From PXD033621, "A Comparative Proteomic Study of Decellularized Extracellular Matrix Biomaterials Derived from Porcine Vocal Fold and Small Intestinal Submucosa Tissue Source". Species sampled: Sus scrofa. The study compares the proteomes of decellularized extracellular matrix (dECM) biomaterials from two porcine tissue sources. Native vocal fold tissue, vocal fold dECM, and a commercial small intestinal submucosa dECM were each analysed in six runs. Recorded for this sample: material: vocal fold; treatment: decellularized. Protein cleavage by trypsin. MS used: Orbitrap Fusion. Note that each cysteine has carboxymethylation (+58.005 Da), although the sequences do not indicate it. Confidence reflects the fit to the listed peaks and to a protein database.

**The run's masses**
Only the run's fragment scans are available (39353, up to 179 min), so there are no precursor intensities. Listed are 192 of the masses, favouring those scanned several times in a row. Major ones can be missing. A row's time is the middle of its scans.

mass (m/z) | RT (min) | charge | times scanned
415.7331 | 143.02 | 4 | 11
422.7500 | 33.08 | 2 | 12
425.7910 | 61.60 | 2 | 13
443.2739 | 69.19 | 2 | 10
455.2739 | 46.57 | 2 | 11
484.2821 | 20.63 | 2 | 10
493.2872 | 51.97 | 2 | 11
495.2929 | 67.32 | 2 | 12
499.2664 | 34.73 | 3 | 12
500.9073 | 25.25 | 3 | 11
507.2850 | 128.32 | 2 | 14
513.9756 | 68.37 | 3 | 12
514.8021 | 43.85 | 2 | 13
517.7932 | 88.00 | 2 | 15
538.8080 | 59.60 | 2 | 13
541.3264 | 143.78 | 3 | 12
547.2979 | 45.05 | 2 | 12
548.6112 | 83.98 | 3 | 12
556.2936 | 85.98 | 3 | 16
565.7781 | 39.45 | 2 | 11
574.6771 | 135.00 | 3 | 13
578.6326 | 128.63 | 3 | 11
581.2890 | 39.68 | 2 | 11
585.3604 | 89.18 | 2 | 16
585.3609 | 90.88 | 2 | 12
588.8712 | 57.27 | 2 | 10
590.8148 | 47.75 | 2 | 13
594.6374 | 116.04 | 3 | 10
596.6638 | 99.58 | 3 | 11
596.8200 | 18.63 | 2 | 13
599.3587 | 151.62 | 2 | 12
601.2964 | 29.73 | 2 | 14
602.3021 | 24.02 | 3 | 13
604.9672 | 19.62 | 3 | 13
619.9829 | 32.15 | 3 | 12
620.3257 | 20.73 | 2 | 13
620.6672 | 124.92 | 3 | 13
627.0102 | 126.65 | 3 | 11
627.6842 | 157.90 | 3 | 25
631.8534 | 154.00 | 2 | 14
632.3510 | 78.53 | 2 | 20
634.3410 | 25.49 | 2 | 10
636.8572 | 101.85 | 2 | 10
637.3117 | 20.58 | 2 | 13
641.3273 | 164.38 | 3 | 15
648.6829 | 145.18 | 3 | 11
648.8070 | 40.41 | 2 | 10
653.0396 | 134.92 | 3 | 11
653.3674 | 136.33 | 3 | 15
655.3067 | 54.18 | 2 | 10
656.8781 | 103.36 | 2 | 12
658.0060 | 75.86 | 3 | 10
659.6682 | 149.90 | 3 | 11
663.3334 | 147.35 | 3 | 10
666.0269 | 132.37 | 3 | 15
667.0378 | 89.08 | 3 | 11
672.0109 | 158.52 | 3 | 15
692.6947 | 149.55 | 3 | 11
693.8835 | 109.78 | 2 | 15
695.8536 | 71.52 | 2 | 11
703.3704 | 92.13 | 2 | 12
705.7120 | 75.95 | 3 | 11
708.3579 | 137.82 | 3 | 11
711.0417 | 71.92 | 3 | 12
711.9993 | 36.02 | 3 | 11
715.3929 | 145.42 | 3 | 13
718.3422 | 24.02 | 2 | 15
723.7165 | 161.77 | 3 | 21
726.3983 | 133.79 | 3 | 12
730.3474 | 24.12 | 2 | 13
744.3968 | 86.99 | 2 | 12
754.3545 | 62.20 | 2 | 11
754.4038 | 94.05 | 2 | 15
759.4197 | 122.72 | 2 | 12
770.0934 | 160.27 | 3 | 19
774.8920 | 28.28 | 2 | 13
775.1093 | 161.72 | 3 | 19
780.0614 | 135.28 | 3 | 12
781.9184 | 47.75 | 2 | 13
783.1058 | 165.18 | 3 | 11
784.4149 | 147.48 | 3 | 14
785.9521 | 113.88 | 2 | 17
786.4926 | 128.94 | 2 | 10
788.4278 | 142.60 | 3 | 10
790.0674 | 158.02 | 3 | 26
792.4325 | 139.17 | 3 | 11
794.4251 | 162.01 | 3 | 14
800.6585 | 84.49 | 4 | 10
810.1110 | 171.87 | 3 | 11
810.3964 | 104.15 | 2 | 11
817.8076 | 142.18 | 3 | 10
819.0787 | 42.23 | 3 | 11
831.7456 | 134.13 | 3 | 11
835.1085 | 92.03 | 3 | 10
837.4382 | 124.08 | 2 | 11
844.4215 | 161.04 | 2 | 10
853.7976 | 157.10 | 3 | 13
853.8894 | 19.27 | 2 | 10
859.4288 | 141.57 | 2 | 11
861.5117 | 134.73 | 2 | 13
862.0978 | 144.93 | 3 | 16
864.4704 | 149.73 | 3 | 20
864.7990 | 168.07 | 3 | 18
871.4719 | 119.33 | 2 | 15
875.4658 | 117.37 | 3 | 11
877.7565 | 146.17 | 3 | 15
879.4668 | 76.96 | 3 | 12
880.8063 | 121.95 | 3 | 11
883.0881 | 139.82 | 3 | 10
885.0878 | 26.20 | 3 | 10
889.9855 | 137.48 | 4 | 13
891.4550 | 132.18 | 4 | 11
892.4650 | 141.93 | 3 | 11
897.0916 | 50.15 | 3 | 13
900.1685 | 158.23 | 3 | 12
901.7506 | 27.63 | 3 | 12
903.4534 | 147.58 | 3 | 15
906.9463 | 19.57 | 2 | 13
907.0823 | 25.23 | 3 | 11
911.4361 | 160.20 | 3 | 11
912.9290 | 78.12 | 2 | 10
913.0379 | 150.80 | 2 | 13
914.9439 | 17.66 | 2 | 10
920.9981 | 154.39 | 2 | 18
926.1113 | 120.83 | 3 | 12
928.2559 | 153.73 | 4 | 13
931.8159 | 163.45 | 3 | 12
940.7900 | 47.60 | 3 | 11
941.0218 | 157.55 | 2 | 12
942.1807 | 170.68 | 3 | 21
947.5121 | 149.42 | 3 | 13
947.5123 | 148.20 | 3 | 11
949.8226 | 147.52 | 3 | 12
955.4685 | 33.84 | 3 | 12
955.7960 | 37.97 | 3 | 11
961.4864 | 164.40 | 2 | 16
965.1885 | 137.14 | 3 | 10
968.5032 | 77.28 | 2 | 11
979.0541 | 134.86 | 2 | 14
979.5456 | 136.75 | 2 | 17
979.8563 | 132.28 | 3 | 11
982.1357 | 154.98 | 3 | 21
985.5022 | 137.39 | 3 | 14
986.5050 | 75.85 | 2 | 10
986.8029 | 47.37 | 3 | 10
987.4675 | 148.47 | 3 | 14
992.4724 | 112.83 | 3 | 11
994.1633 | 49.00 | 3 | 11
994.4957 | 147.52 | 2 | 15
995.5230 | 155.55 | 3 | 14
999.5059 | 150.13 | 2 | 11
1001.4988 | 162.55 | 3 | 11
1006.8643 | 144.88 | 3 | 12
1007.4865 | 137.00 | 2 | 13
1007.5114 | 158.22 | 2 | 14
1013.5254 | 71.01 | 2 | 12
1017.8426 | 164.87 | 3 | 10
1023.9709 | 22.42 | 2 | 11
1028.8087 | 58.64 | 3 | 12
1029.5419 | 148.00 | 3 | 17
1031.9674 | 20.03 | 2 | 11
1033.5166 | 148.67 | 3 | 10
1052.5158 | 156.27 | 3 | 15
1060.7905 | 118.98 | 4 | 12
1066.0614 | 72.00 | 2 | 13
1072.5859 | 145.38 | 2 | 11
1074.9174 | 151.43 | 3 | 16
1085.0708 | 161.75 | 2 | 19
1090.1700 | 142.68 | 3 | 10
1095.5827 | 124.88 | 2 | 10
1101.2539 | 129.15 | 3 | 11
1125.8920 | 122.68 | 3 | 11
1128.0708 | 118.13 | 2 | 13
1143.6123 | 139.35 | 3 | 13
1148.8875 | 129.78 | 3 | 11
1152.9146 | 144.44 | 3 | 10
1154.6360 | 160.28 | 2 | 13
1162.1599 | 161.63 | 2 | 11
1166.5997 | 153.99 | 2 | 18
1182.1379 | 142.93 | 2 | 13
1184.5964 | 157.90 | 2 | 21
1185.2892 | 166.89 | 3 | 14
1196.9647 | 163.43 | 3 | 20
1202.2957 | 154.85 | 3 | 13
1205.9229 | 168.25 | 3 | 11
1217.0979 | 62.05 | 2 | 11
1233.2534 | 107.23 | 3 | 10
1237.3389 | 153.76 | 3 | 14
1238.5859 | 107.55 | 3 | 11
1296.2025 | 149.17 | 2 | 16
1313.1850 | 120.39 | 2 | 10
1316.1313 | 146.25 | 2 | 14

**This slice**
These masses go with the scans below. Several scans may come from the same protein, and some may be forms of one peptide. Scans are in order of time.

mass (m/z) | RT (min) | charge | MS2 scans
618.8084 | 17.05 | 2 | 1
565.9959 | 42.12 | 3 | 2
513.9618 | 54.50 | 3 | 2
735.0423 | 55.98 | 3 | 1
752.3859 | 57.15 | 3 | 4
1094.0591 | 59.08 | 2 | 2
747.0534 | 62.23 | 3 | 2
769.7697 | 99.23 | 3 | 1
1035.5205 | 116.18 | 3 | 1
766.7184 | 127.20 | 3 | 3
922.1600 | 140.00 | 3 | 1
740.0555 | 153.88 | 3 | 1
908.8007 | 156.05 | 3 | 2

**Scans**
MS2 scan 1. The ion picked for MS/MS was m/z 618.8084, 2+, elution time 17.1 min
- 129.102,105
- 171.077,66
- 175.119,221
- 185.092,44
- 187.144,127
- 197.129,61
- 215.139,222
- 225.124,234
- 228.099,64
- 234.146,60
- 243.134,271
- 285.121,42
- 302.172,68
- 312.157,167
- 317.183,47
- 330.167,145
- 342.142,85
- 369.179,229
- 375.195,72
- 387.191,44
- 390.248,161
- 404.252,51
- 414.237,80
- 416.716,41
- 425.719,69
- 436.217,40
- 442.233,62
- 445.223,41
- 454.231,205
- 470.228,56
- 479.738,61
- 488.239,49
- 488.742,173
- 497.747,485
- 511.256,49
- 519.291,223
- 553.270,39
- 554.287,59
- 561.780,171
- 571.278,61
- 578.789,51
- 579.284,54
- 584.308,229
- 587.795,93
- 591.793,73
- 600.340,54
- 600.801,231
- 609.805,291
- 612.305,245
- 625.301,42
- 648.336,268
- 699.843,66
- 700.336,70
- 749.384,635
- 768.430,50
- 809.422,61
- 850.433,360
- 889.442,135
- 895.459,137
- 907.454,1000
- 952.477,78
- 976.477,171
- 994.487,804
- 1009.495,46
Ions assigned: 175.119 [y1]; 390.248 [y3]; 519.291 [y4]; 648.336 [y5]; 749.384 [y6]; 375.195 [y6++]; 850.433 [y7]; 425.719 [y7++]; 907.454 [y8]; 454.231 [y8++]; 994.487 [y9]; 497.747 [y9++]; 554.287 [y10++]; 243.134 [b2]; 330.167 [b3]; 387.191 [b4]; 488.239 [b5]; 416.716 [y7-H2O++]; 889.442 [y8-H2O]; 445.223 [y8-H2O++]; 976.477 [y9-H2O]; 488.742 [y9-H2O++]; 225.124 [b2-H2O]; 312.157 [b3-H2O]; 369.179 [b4-H2O]; 470.228 [b5-H2O]; 571.278 [b6-H2O]; 215.139 [a2]; 302.172 [a3]; 609.805 [parent-H2O++]
Suggested sequence: (fo)-TLSGTTEESKR (fairly confident, 90%)
Source protein: a variant or close relative of Collagen alpha-3(VI) chain (COL6A3, A0A8D1N6W3)

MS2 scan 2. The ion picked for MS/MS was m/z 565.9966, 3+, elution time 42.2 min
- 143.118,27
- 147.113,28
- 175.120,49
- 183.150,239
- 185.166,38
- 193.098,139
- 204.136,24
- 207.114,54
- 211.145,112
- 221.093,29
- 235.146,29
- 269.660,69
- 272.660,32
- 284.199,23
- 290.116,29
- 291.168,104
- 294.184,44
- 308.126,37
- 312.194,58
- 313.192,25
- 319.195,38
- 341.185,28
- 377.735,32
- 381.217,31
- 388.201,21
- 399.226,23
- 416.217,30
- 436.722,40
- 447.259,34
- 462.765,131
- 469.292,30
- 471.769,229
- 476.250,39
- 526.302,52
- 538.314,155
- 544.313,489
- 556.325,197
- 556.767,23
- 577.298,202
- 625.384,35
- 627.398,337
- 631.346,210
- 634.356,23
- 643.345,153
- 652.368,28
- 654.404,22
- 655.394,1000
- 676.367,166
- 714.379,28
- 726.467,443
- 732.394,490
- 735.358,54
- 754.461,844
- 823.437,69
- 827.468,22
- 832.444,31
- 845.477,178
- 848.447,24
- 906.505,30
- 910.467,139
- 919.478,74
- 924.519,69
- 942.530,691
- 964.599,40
Ions assigned: 147.113 [y1]; 204.136 [y2]; 291.168 [y3]; 447.259 [y5]; 544.313 [y6]; 272.660 [y6++]; 631.346 [y7]; 732.394 [y8]; 845.477 [y9]; 942.530 [y10]; 471.769 [y10++]; 469.292 [b4]; 556.325 [b5]; 655.394 [b6]; 754.461 [b7]; 377.735 [b7++]; 964.599 [b9]; 526.302 [y6-H2O]; 714.379 [y8-H2O]; 827.468 [y9-H2O]; 924.519 [y10-H2O]; 462.765 [y10-H2O++]; 538.314 [b5-H2O]; 269.660 [b5-H2O++]; 319.195 [b6-H2O++]; 627.398 [a6]; 726.467 [a7]; 183.150 [int(PL-CO)]; 211.145 [int(PL)]; 294.184 [int(PLT-H2O)]; 312.194 [int(PLT)]; 341.185 [int(SPGV)]; 399.226 [int(PLTS)]
Suggested sequence: RLQASVVPLTSPGVSGK (confident, 99%)
Source protein: a variant or close relative of Collagen alpha-3(VI) chain (COL6A3, A0A8D1N6W3)
Likely co-fragmented peptide: GYSFVTTAER/2 at m/z 565.78, with 175.120 [y1]; 221.093 [b2]; 308.126 [b3]; 476.250 [y4]; 577.298 [y5]; 676.367 [y6]; 823.437 [y7]; 910.467 [y8]

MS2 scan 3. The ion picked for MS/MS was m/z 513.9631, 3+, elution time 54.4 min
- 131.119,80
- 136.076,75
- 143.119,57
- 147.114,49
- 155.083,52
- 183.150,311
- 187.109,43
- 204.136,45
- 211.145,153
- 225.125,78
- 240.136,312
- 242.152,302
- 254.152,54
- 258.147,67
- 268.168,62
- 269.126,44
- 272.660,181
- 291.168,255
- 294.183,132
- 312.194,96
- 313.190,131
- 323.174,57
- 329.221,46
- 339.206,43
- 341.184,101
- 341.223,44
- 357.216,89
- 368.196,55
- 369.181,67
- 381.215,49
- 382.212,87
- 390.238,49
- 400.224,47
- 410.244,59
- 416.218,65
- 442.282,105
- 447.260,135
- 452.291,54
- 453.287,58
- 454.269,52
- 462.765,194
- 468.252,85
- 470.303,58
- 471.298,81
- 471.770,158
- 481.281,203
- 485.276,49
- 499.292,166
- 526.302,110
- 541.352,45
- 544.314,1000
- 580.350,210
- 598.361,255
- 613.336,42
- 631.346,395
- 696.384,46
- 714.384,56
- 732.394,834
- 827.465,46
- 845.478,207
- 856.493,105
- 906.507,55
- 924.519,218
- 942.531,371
Compared with scan 2, the neutral mass is about 156.10 Da lighter. Recurring here: that scan's y5, y6, y6++, y7, y8, y9, y10 and y10++. Moved by the same mass: that scan's b4 to 313.190 (b3 here), b5 to 400.224 (b4 here), b6 to 499.292 (b5 here), b7 to 598.361 (b6 here).
Ions assigned: 147.114 [y1]; 204.136 [y2]; 291.168 [y3]; 390.238 [y4]; 447.260 [y5]; 544.314 [y6]; 272.660 [y6++]; 631.346 [y7]; 732.394 [y8]; 845.478 [y9]; 942.531 [y10]; 471.770 [y10++]; 242.152 [b2]; 313.190 [b3]; 400.224 [b4]; 499.292 [b5]; 598.361 [b6]; 187.109 [y2-NH3]; 526.302 [y6-H2O]; 613.336 [y7-H2O]; 714.384 [y8-H2O]; 827.465 [y9-H2O]; 924.519 [y10-H2O]; 462.765 [y10-H2O++]; 225.125 [b2-NH3]; 382.212 [b4-H2O]; 481.281 [b5-H2O]; 580.350 [b6-H2O]; 471.298 [a5]; 155.083 [int(PG)]; 183.150 [int(PL-CO)]; 211.145 [int(PL)]; 240.136 [int(ASV-H2O)]; 254.152 [int(PGV)]; 258.147 [int(ASV)]; 294.183 [int(PLT-H2O)]; 312.194 [int(PLT)]; 341.184 [int(SPGV)]; 357.216 [int(ASVV)]
Suggested sequence: LQASVVPLTSPGVSGK (confident, 99%)
Source protein: a variant or close relative of Collagen alpha-3(VI) chain (COL6A3, A0A8D1N6W3)

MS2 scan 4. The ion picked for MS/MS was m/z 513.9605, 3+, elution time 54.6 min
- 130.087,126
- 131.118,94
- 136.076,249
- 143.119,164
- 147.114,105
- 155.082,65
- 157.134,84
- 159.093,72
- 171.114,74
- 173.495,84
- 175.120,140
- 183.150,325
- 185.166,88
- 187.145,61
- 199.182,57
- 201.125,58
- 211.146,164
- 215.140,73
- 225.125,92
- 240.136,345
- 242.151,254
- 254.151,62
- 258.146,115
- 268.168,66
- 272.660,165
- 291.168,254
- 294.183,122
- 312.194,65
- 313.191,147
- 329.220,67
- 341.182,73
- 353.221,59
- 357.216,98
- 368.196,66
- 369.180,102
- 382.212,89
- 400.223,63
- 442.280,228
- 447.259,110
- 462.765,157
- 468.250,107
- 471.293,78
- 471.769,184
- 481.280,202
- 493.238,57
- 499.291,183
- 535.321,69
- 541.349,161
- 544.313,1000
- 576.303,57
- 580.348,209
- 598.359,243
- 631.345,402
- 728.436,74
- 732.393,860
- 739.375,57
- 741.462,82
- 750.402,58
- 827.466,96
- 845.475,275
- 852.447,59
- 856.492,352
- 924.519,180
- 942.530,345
Same precursor as scan 3 and at about the same time. Recurring here: that scan's y5, y6, y6++, y7, y8, y9, y10 and y10++.
Ions assigned: 147.114 [y1]; 291.168 [y3]; 447.259 [y5]; 544.313 [y6]; 272.660 [y6++]; 631.345 [y7]; 732.393 [y8]; 845.475 [y9]; 942.530 [y10]; 471.769 [y10++]; 242.151 [b2]; 313.191 [b3]; 400.223 [b4]; 499.291 [b5]; 598.359 [b6]; 130.087 [y1-NH3]; 827.466 [y9-H2O]; 924.519 [y10-H2O]; 462.765 [y10-H2O++]; 225.125 [b2-NH3]; 382.212 [b4-H2O]; 481.280 [b5-H2O]; 580.348 [b6-H2O]; 471.293 [a5]; 155.082 [int(PG)]; 183.150 [int(PL-CO)]; 187.145 [int(LT-CO)]; 211.146 [int(PL)]; 215.140 [int(LT)]; 240.136 [int(ASV-H2O)]; 254.151 [int(PGV)]; 258.146 [int(ASV)]; 294.183 [int(PLT-H2O)]; 312.194 [int(PLT)]; 341.182 [int(SPGV)]; 357.216 [int(ASVV)]
Suggested sequence: LQASVVPLTSPGVSGK (confident, 99%)
Source protein: a variant or close relative of Collagen alpha-3(VI) chain (COL6A3, A0A8D1N6W3)

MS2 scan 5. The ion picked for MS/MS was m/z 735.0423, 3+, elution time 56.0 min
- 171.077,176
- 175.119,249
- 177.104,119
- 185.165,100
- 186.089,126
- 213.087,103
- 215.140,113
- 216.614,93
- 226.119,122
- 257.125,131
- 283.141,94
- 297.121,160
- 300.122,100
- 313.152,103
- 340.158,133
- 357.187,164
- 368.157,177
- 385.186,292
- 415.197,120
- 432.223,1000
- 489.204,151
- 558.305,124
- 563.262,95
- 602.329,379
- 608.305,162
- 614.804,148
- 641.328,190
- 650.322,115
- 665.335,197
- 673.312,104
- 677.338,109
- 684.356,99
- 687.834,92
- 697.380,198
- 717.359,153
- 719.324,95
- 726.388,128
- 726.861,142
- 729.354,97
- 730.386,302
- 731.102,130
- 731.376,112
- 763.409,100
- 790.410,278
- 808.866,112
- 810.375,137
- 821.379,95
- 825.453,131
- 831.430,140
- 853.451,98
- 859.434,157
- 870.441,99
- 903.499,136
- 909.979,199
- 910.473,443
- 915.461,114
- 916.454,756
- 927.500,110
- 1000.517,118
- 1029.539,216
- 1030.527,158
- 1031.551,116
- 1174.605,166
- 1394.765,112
Ions assigned: 175.119 [y1]; 432.223 [y4]; 216.614 [y4++]; 602.329 [y6]; 730.386 [y7]; 859.434 [y8]; 916.454 [y9]; 1029.539 [y10]; 697.380 [y14++]; 853.451 [y18++]; 909.979 [y19++]; 257.125 [b3]; 385.186 [b5]; 810.375 [b10]; 1174.605 [b14]; 415.197 [y4-NH3]; 357.187 [y7-NH3++]; 297.121 [b4-NH3]; 368.157 [b5-NH3]; 171.077 [int(P(ox)G)]; 186.089 [int(QG)]; 313.152 [int(GPTG)]
Suggested sequence: GAQGAP(ox)GPTGPPGLIGEQGIP(ox)GSR (tentative, 40%)
Source protein: a variant or close relative of Collagen alpha-3(VI) chain (COL6A3, A0A8D1N6W3), if the peptide is right

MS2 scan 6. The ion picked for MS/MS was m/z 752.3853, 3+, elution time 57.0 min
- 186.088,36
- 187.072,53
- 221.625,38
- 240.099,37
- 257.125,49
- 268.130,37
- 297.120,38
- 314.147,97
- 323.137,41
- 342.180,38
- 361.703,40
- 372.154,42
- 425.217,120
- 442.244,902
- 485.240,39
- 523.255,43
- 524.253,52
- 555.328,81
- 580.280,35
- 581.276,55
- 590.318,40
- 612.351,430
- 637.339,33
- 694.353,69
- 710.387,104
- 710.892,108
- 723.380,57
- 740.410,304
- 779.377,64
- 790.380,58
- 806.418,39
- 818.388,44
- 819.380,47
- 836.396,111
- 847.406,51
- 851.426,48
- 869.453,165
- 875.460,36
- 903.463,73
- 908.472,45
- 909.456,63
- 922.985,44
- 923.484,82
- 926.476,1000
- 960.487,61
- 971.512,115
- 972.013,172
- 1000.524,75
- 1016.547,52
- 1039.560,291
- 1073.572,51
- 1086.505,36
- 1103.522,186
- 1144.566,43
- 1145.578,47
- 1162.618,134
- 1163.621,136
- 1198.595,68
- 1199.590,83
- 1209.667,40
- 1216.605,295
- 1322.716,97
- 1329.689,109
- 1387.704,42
Ions assigned: 442.244 [y4]; 221.625 [y4++]; 555.328 [y5]; 612.351 [y6]; 740.410 [y7]; 869.453 [y8]; 926.476 [y9]; 1039.560 [y10]; 1209.667 [y12]; 1322.716 [y13]; 710.387 [y14++]; 922.985 [y19++]; 971.512 [y20++]; 257.125 [b3]; 314.147 [b4]; 524.253 [b6]; 581.276 [b7]; 779.377 [b9]; 836.396 [b10]; 1103.522 [b13]; 1216.605 [b14]; 1329.689 [b15]; 425.217 [y4-NH3]; 723.380 [y7-NH3]; 908.472 [y9-H2O]; 909.456 [y9-NH3]; 240.099 [b3-NH3]; 297.120 [b4-NH3]; 818.388 [b10-H2O]; 1198.595 [b14-H2O]; 186.088 [int(QG)]; 187.072 [int(GE)]; 268.130 [int(GPP(ox))]; 372.154 [int(GEQG)]; 523.255 [int(PP(ox)GPTG)]; 710.892 [y14++ M+1]; 923.484 [y19++ M+1]; 972.013 [y20++ M+1]; 1199.590 [b14-H2O M+1]
Suggested sequence: GAQGPP(ox)GPTGPP(ox)GLIGEQGIP(ox)GPR (leaning, 70%)
Source protein: a variant or close relative of Collagen alpha-3(VI) chain (COL6A3, A0A8D1N6W3), if the peptide is right

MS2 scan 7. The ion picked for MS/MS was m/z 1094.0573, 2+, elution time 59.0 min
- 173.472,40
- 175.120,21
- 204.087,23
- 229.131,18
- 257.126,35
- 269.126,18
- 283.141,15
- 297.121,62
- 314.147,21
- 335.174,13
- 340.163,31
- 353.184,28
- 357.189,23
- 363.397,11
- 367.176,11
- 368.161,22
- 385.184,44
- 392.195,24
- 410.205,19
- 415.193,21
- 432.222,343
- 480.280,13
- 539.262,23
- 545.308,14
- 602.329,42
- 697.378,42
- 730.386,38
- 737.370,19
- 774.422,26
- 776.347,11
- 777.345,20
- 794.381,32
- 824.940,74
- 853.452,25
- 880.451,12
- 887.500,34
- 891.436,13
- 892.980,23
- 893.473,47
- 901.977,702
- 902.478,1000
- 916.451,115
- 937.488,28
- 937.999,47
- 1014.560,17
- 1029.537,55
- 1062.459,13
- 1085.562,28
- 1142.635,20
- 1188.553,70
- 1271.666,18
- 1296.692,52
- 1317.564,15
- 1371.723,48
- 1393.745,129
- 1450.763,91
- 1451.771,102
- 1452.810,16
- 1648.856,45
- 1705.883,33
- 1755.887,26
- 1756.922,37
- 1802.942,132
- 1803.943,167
Ions assigned: 175.120 [y1]; 432.222 [y4]; 545.308 [y5]; 602.329 [y6]; 730.386 [y7]; 916.451 [y9]; 1029.537 [y10]; 1142.635 [y11]; 1296.692 [y13]; 1393.745 [y14]; 697.378 [y14++]; 1450.763 [y15]; 1648.856 [y17]; 824.940 [y17++]; 1705.883 [y18]; 853.452 [y18++]; 1802.942 [y19]; 901.977 [y19++]; 937.488 [y20++]; 257.126 [b3]; 314.147 [b4]; 385.184 [b5]; 539.262 [b7]; 737.370 [b9]; 794.381 [b10]; 891.436 [b11]; 1271.666 [b15]; 1755.887 [b20]; 415.193 [y4-NH3]; 892.980 [y19-H2O++]; 893.473 [y19-NH3++]; 297.121 [b4-NH3]; 367.176 [b5-H2O]; 368.161 [b5-NH3]; 777.345 [b10-NH3]; 229.131 [a3]; 357.189 [a5]; 1085.562 [parent-NH3++]; 283.141 [int(GAPG)]; 353.184 [int(PGPT)]; 410.205 [int(PGPTG)]; 902.478 [y19++ M+1]; 1451.771 [y15 M+1]; 1803.943 [y19 M+1]
Suggested sequence: GAQGAPGPTGPPGLIGEQGIP(ox)GSR (leaning, 65%)
Source protein: a variant or close relative of Collagen alpha-3(VI) chain (COL6A3, A0A8D1N6W3), if the peptide is right

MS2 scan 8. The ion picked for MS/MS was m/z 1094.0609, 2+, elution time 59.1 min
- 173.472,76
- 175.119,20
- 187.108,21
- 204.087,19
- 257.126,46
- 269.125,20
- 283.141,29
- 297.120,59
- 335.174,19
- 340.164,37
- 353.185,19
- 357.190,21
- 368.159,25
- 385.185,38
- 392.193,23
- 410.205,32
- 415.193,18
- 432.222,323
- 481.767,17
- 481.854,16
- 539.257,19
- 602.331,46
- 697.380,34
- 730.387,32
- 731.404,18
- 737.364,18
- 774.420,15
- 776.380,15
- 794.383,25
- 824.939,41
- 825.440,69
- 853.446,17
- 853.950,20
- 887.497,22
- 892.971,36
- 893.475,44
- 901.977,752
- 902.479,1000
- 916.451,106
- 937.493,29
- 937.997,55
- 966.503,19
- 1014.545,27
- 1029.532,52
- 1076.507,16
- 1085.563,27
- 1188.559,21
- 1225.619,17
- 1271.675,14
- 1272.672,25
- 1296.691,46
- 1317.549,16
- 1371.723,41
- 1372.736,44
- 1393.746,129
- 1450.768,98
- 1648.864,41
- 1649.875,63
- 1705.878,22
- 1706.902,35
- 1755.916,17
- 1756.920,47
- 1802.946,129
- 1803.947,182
Ions assigned: 175.119 [y1]; 432.222 [y4]; 602.331 [y6]; 730.387 [y7]; 916.451 [y9]; 1029.532 [y10]; 1296.691 [y13]; 1393.746 [y14]; 697.380 [y14++]; 1450.768 [y15]; 1648.864 [y17]; 824.939 [y17++]; 1705.878 [y18]; 853.446 [y18++]; 1802.946 [y19]; 901.977 [y19++]; 937.493 [y20++]; 257.126 [b3]; 385.185 [b5]; 539.257 [b7]; 737.364 [b9]; 794.383 [b10]; 1271.675 [b15]; 1755.916 [b20]; 415.193 [y4-NH3]; 892.971 [y19-H2O++]; 893.475 [y19-NH3++]; 297.120 [b4-NH3]; 368.159 [b5-NH3]; 776.380 [b10-H2O]; 357.190 [a5]; 1085.563 [parent-NH3++]; 283.141 [int(GAPG)]; 353.185 [int(PGPT)]; 410.205 [int(PGPTG)]; 825.440 [y17++ M+1]; 853.950 [y18++ M+1]; 902.479 [y19++ M+1]; 937.997 [y20++ M+1]; 1649.875 [y17 M+1]; 1803.947 [y19 M+1]
Suggested sequence: GAQGAPGPTGPPGLIGEQGIP(ox)GSR (leaning, 65%)
Source protein: a variant or close relative of Collagen alpha-3(VI) chain (COL6A3, A0A8D1N6W3), if the peptide is right

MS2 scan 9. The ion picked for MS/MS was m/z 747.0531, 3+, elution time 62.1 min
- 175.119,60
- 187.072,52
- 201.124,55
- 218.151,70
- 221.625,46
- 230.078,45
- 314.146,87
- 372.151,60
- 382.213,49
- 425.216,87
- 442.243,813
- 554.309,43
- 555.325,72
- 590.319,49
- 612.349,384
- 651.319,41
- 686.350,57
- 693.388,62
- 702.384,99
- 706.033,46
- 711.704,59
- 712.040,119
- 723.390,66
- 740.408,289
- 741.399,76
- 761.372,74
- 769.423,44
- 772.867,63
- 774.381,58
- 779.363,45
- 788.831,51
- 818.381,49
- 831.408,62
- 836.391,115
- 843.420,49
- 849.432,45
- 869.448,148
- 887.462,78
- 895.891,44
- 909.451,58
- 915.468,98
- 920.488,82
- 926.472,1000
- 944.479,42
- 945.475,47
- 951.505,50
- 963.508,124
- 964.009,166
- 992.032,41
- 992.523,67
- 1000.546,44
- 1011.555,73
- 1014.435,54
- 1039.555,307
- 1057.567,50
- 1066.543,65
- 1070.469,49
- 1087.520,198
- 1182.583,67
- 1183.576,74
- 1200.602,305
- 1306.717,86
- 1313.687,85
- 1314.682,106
Ions assigned: 175.119 [y1]; 442.243 [y4]; 221.625 [y4++]; 555.325 [y5]; 612.349 [y6]; 740.408 [y7]; 869.448 [y8]; 926.472 [y9]; 1039.555 [y10]; 1306.717 [y13]; 702.384 [y14++]; 963.508 [y20++]; 314.146 [b4]; 779.363 [b9]; 836.391 [b10]; 1087.520 [b13]; 1200.602 [b14]; 1313.687 [b15]; 425.216 [y4-NH3]; 909.451 [y9-NH3]; 693.388 [y14-H2O++]; 818.381 [b10-H2O]; 1182.583 [b14-H2O]; 1183.576 [b14-NH3]; 187.072 [int(GE)]; 372.151 [int(GEQG)]; 964.009 [y20++ M+1]; 1314.682 [b15 M+1]
Suggested sequence: GAQGPP(ox)GPTGPPGLIGEQGIP(ox)GPR (tentative, 60%)
Source protein: a variant or close relative of Collagen alpha-3(VI) chain (COL6A3, A0A8D1N6W3), if the peptide is right

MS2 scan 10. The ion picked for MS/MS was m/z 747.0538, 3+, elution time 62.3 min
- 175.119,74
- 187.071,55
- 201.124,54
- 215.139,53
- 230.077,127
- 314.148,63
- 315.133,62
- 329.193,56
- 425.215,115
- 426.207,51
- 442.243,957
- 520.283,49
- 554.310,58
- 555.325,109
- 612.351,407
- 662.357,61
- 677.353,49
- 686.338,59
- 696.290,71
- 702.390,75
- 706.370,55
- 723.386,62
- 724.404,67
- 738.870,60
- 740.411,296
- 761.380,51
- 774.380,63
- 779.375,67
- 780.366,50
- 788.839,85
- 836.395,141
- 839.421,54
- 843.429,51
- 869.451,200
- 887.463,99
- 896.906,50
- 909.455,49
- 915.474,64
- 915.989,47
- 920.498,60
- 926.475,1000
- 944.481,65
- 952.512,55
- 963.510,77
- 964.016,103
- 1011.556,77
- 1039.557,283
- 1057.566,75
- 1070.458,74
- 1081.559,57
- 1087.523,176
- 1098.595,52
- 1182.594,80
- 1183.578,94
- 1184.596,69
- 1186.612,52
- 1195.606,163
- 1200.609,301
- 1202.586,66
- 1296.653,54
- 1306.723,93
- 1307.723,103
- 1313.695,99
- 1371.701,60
Ions assigned: 175.119 [y1]; 329.193 [y3]; 442.243 [y4]; 555.325 [y5]; 612.351 [y6]; 740.411 [y7]; 869.451 [y8]; 926.475 [y9]; 1039.557 [y10]; 520.283 [y10++]; 1306.723 [y13]; 702.390 [y14++]; 963.510 [y20++]; 314.148 [b4]; 779.375 [b9]; 836.395 [b10]; 1087.523 [b13]; 1200.609 [b14]; 1313.695 [b15]; 425.215 [y4-NH3]; 723.386 [y7-NH3]; 909.455 [y9-NH3]; 1182.594 [b14-H2O]; 1183.578 [b14-NH3]; 187.071 [int(GE)]; 315.133 [int(GEQ)]; 964.016 [y20++ M+1]; 1307.723 [y13 M+1]
Suggested sequence: GAQGPP(ox)GPTGPPGLIGEQGIP(ox)GPR (leaning, 65%)
Source protein: a variant or close relative of Collagen alpha-3(VI) chain (COL6A3, A0A8D1N6W3), if the peptide is right

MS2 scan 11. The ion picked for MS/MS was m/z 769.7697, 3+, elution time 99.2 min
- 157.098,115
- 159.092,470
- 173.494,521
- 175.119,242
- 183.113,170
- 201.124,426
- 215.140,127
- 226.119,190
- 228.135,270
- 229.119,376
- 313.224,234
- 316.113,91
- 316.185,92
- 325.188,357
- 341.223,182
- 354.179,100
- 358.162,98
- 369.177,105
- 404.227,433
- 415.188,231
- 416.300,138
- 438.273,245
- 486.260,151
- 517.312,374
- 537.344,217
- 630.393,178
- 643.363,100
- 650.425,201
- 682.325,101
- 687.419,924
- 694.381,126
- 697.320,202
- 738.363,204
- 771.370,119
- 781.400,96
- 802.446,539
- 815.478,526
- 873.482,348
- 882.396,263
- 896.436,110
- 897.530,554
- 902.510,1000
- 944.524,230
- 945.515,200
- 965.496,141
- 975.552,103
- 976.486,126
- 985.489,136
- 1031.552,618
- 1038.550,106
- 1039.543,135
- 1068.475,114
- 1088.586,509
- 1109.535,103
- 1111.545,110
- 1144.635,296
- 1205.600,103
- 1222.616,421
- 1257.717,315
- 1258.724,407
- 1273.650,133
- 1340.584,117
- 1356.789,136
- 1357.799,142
Ions assigned: 175.119 [y1]; 416.300 [y3]; 802.446 [y7]; 873.482 [y8]; 944.524 [y9]; 1031.552 [y10]; 1144.635 [y11]; 1257.717 [y12]; 1356.789 [y13]; 897.530 [y17++]; 229.119 [b2]; 358.162 [b3]; 415.188 [b4]; 201.124 [a2]; 316.113 [int(EEG)]; 325.188 [int(VPQ)]; 438.273 [int(PQVL)]; 537.344 [int(PQVLV)]; 650.425 [int(PQVLVL)]; 1258.724 [y12 M+1]; 1357.799 [y13 M+1]
Suggested sequence: VEEGVPQVLVLISAAPSSDKIR (confident, 99%)
Source protein: Collagen alpha-3(VI) chain (COL6A3, A0A8D1N6W3)

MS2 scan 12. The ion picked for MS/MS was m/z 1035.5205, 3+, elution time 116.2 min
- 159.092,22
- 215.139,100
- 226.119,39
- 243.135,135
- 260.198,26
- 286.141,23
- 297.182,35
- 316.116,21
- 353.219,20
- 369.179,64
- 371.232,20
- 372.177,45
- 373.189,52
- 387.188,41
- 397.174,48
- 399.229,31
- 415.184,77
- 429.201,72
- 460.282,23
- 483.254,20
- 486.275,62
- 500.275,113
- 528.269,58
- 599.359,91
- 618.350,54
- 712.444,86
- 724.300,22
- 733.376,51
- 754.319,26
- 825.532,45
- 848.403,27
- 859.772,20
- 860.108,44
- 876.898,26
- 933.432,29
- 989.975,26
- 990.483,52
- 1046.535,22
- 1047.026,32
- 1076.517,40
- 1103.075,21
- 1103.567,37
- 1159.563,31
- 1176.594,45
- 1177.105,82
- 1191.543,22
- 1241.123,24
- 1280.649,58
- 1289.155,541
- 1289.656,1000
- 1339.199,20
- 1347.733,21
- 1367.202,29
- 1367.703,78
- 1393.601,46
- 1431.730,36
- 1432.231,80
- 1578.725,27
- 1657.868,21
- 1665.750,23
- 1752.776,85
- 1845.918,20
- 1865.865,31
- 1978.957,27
Ions assigned: 260.198 [y2]; 460.282 [y4]; 618.350 [y6]; 733.376 [y7]; 848.403 [y8]; 1076.517 [y10]; 1191.543 [y11]; 1393.601 [y13]; 1578.725 [y15]; 1665.750 [y16]; 1752.776 [y17]; 876.898 [y17++]; 1865.865 [y18]; 933.432 [y18++]; 1978.957 [y19]; 989.975 [y19++]; 1046.535 [y20++]; 1103.075 [y21++]; 1176.594 [y22++]; 1289.155 [y24++]; 1367.202 [y26++]; 1431.730 [y27++]; 243.135 [b2]; 372.177 [b3]; 429.201 [b4]; 528.269 [b5]; 371.232 [y3-H2O]; 1280.649 [y24-NH3++]; 215.139 [a2]; 500.275 [a5]; 226.119 [int(PQ)]; 286.141 [int(EGV)]; 316.116 [int(EEG)]; 373.189 [int(PQF)]; 415.184 [int(EEGV)]; 486.275 [int(PQFL)]; 599.359 [int(PQFLI)]; 712.444 [int(PQFLIL)]; 990.483 [y19++ M+1]; 1177.105 [y22++ M+1]; 1289.656 [y24++ M+1]; 1367.703 [y26++ M+1]; 1432.231 [y27++ M+1]
Suggested sequence: IEEGVPQFLILISSGKSDDEVDDSAAELK (confident, 99%)
Source protein: a variant or close relative of Collagen alpha-3(VI) chain (COL6A3, A0A8D1N6W3)

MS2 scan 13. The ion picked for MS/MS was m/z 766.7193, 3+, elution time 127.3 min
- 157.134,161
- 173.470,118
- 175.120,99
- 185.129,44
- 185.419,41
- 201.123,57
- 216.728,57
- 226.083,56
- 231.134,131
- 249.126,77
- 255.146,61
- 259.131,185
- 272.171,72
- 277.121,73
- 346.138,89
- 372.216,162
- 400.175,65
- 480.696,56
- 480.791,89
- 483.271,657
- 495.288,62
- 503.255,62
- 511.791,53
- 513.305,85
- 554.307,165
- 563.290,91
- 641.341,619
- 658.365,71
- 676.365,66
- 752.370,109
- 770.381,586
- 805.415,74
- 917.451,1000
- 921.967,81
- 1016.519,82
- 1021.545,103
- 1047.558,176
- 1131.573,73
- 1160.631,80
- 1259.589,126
Ions assigned: 175.120 [y1]; 272.171 [y2]; 483.271 [y4]; 554.307 [y5]; 641.341 [y6]; 770.381 [y7]; 917.451 [y8]; 1016.519 [y9]; 1259.589 [y11]; 185.129 [b2]; 513.305 [b6]; 676.365 [b7]; 255.146 [y2-NH3]; 752.370 [y7-H2O]; 495.288 [b6-H2O]; 658.365 [b7-H2O]; 1021.545 [b10-H2O]; 157.134 [a2]; 201.123 [int(TV)]; 249.126 [int(FE-CO)]; 277.121 [int(FE)]
Suggested sequence: ALGSAIYYTVENVFESAPNPR (confident, 99%)
Source protein: a variant or close relative of Collagen alpha-3(VI) chain (COL6A3, A0A8D1N6W3)

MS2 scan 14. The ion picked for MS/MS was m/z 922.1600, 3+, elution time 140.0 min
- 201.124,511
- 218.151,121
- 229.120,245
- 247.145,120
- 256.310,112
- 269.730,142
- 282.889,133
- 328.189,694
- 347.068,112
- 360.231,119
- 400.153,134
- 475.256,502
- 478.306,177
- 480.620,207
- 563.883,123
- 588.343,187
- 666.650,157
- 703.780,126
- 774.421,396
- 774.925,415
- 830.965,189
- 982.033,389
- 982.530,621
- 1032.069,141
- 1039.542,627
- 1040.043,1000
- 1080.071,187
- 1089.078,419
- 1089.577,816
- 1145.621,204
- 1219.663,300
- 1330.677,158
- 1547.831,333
Ions assigned: 218.151 [y2]; 478.306 [y4]; 1547.831 [y14]; 774.421 [y14++]; 830.965 [y15++]; 982.033 [y19++]; 1039.542 [y20++]; 1089.078 [y21++]; 1145.621 [y22++]; 229.120 [b2]; 328.189 [b3]; 475.256 [b4]; 588.343 [b5]; 1080.071 [y21-H2O++]; 201.124 [a2]; 247.145 [int(VF)]; 360.231 [int(IVF)]; 774.925 [y14++ M+1]; 982.530 [y19++ M+1]; 1040.043 [y20++ M+1]; 1089.577 [y21++ M+1]
Suggested sequence: DIVFLVDGSSALGPANFQAIRDFIAK (fairly confident, 90%)
Source protein: Collagen alpha-3(VI) chain (COL6A3, A0A8D1N6W3)

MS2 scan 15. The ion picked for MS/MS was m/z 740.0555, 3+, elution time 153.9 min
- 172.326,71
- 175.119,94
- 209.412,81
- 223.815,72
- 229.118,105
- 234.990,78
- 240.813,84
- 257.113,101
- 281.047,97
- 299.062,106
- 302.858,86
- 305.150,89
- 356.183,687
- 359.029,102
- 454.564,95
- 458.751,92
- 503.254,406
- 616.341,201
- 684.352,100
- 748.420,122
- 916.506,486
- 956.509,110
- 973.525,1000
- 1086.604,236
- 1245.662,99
Ions assigned: 175.119 [y1]; 748.420 [y6]; 916.506 [y8]; 458.751 [y8++]; 973.525 [y9]; 1086.604 [y10]; 257.113 [b2]; 356.183 [b3]; 503.254 [b4]; 616.341 [b5]; 956.509 [y9-NH3]; 229.118 [a2]
Suggested sequence: (fo)-DIVFLVDGSSALGPANFQAIR (tentative, 40%)
Source protein: Collagen alpha-3(VI) chain (COL6A3, A0A8D1N6W3), if the peptide is right

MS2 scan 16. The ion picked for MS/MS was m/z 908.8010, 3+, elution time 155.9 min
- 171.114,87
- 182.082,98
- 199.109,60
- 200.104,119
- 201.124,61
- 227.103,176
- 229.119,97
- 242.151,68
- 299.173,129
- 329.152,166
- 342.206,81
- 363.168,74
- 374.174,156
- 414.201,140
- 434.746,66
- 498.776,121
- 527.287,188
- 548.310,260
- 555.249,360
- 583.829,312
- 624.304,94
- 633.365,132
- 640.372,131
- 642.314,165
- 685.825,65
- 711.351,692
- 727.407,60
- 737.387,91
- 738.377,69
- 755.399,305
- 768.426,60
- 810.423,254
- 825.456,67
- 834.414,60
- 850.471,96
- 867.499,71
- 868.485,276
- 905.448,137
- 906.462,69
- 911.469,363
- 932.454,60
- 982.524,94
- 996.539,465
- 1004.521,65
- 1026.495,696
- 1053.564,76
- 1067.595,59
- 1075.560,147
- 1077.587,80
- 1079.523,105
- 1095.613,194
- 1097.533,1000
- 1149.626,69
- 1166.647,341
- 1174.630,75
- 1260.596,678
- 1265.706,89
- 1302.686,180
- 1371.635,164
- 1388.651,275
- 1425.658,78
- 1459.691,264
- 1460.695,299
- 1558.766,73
Ions assigned: 182.082 [y1]; 329.152 [y2]; 555.249 [y4]; 711.351 [y5]; 810.423 [y6]; 911.469 [y7]; 1026.495 [y8]; 1097.533 [y9]; 1260.596 [y10]; 1388.651 [y11]; 1459.691 [y12]; 1558.766 [y13]; 229.119 [b2]; 342.206 [b3]; 527.287 [b5]; 642.314 [b6]; 755.399 [b7]; 868.485 [b8]; 996.539 [b9]; 1095.613 [b10]; 1166.647 [b11]; 1079.523 [y9-H2O]; 1371.635 [y11-NH3]; 685.825 [y11-H2O++]; 624.304 [b6-H2O]; 737.387 [b7-H2O]; 738.377 [b7-NH3]; 850.471 [b8-H2O]; 1149.626 [b11-NH3]; 201.124 [a2]; 727.407 [a7]; 171.114 [int(IG)]; 199.109 [int(PE-CO)]; 200.104 [int(AQ)]; 227.103 [int(PE)]; 242.151 [int(IQ)]; 299.173 [int(IGQ)]; 363.168 [int(AQY)]; 374.174 [int(PEF)]; 414.201 [int(DIGQ)]; 1460.695 [y12 M+1]
Suggested sequence: LDIGQDLIQVAVAQYADTVRPEFY (confident, 99%)
Source protein: Collagen alpha-3(VI) chain (COL6A3, A0A8D1N6W3)

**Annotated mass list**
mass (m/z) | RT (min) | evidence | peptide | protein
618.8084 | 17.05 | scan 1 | (fo)-TLSGTTEESKR | a variant or close relative of COL6A3
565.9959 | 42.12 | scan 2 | RLQASVVPLTSPGVSGK | a variant or close relative of COL6A3
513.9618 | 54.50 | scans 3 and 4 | LQASVVPLTSPGVSGK | a variant or close relative of COL6A3
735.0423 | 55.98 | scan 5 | GAQGAP(ox)GPTGPPGLIGEQGIP(ox)GSR (only a guess) | a variant or close relative of COL6A3, if the peptide is right
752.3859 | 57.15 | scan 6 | GAQGPP(ox)GPTGPP(ox)GLIGEQGIP(ox)GPR (uncertain) | a variant or close relative of COL6A3, if the peptide is right
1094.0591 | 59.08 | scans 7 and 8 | GAQGAPGPTGPPGLIGEQGIP(ox)GSR (uncertain) | a variant or close relative of COL6A3, if the peptide is right
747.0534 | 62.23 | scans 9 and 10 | GAQGPP(ox)GPTGPPGLIGEQGIP(ox)GPR (uncertain) | a variant or close relative of COL6A3, if the peptide is right
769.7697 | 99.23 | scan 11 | VEEGVPQVLVLISAAPSSDKIR | COL6A3
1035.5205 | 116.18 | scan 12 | IEEGVPQFLILISSGKSDDEVDDSAAELK | a variant or close relative of COL6A3
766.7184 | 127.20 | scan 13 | ALGSAIYYTVENVFESAPNPR | a variant or close relative of COL6A3
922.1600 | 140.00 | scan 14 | DIVFLVDGSSALGPANFQAIRDFIAK | COL6A3
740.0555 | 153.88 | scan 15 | (fo)-DIVFLVDGSSALGPANFQAIR (only a guess) | COL6A3, if the peptide is right
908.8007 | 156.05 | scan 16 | LDIGQDLIQVAVAQYADTVRPEFY | COL6A3

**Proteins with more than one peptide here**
- Scans 1, 2, 3, 4, 11, 12, 13, 14 and 16: 8 peptides of Collagen alpha-3(VI) chain (COL6A3, A0A8D1N6W3) or of its close relatives. Scans 5, 6, 7, 8, 9, 10 and 15 may belong here too.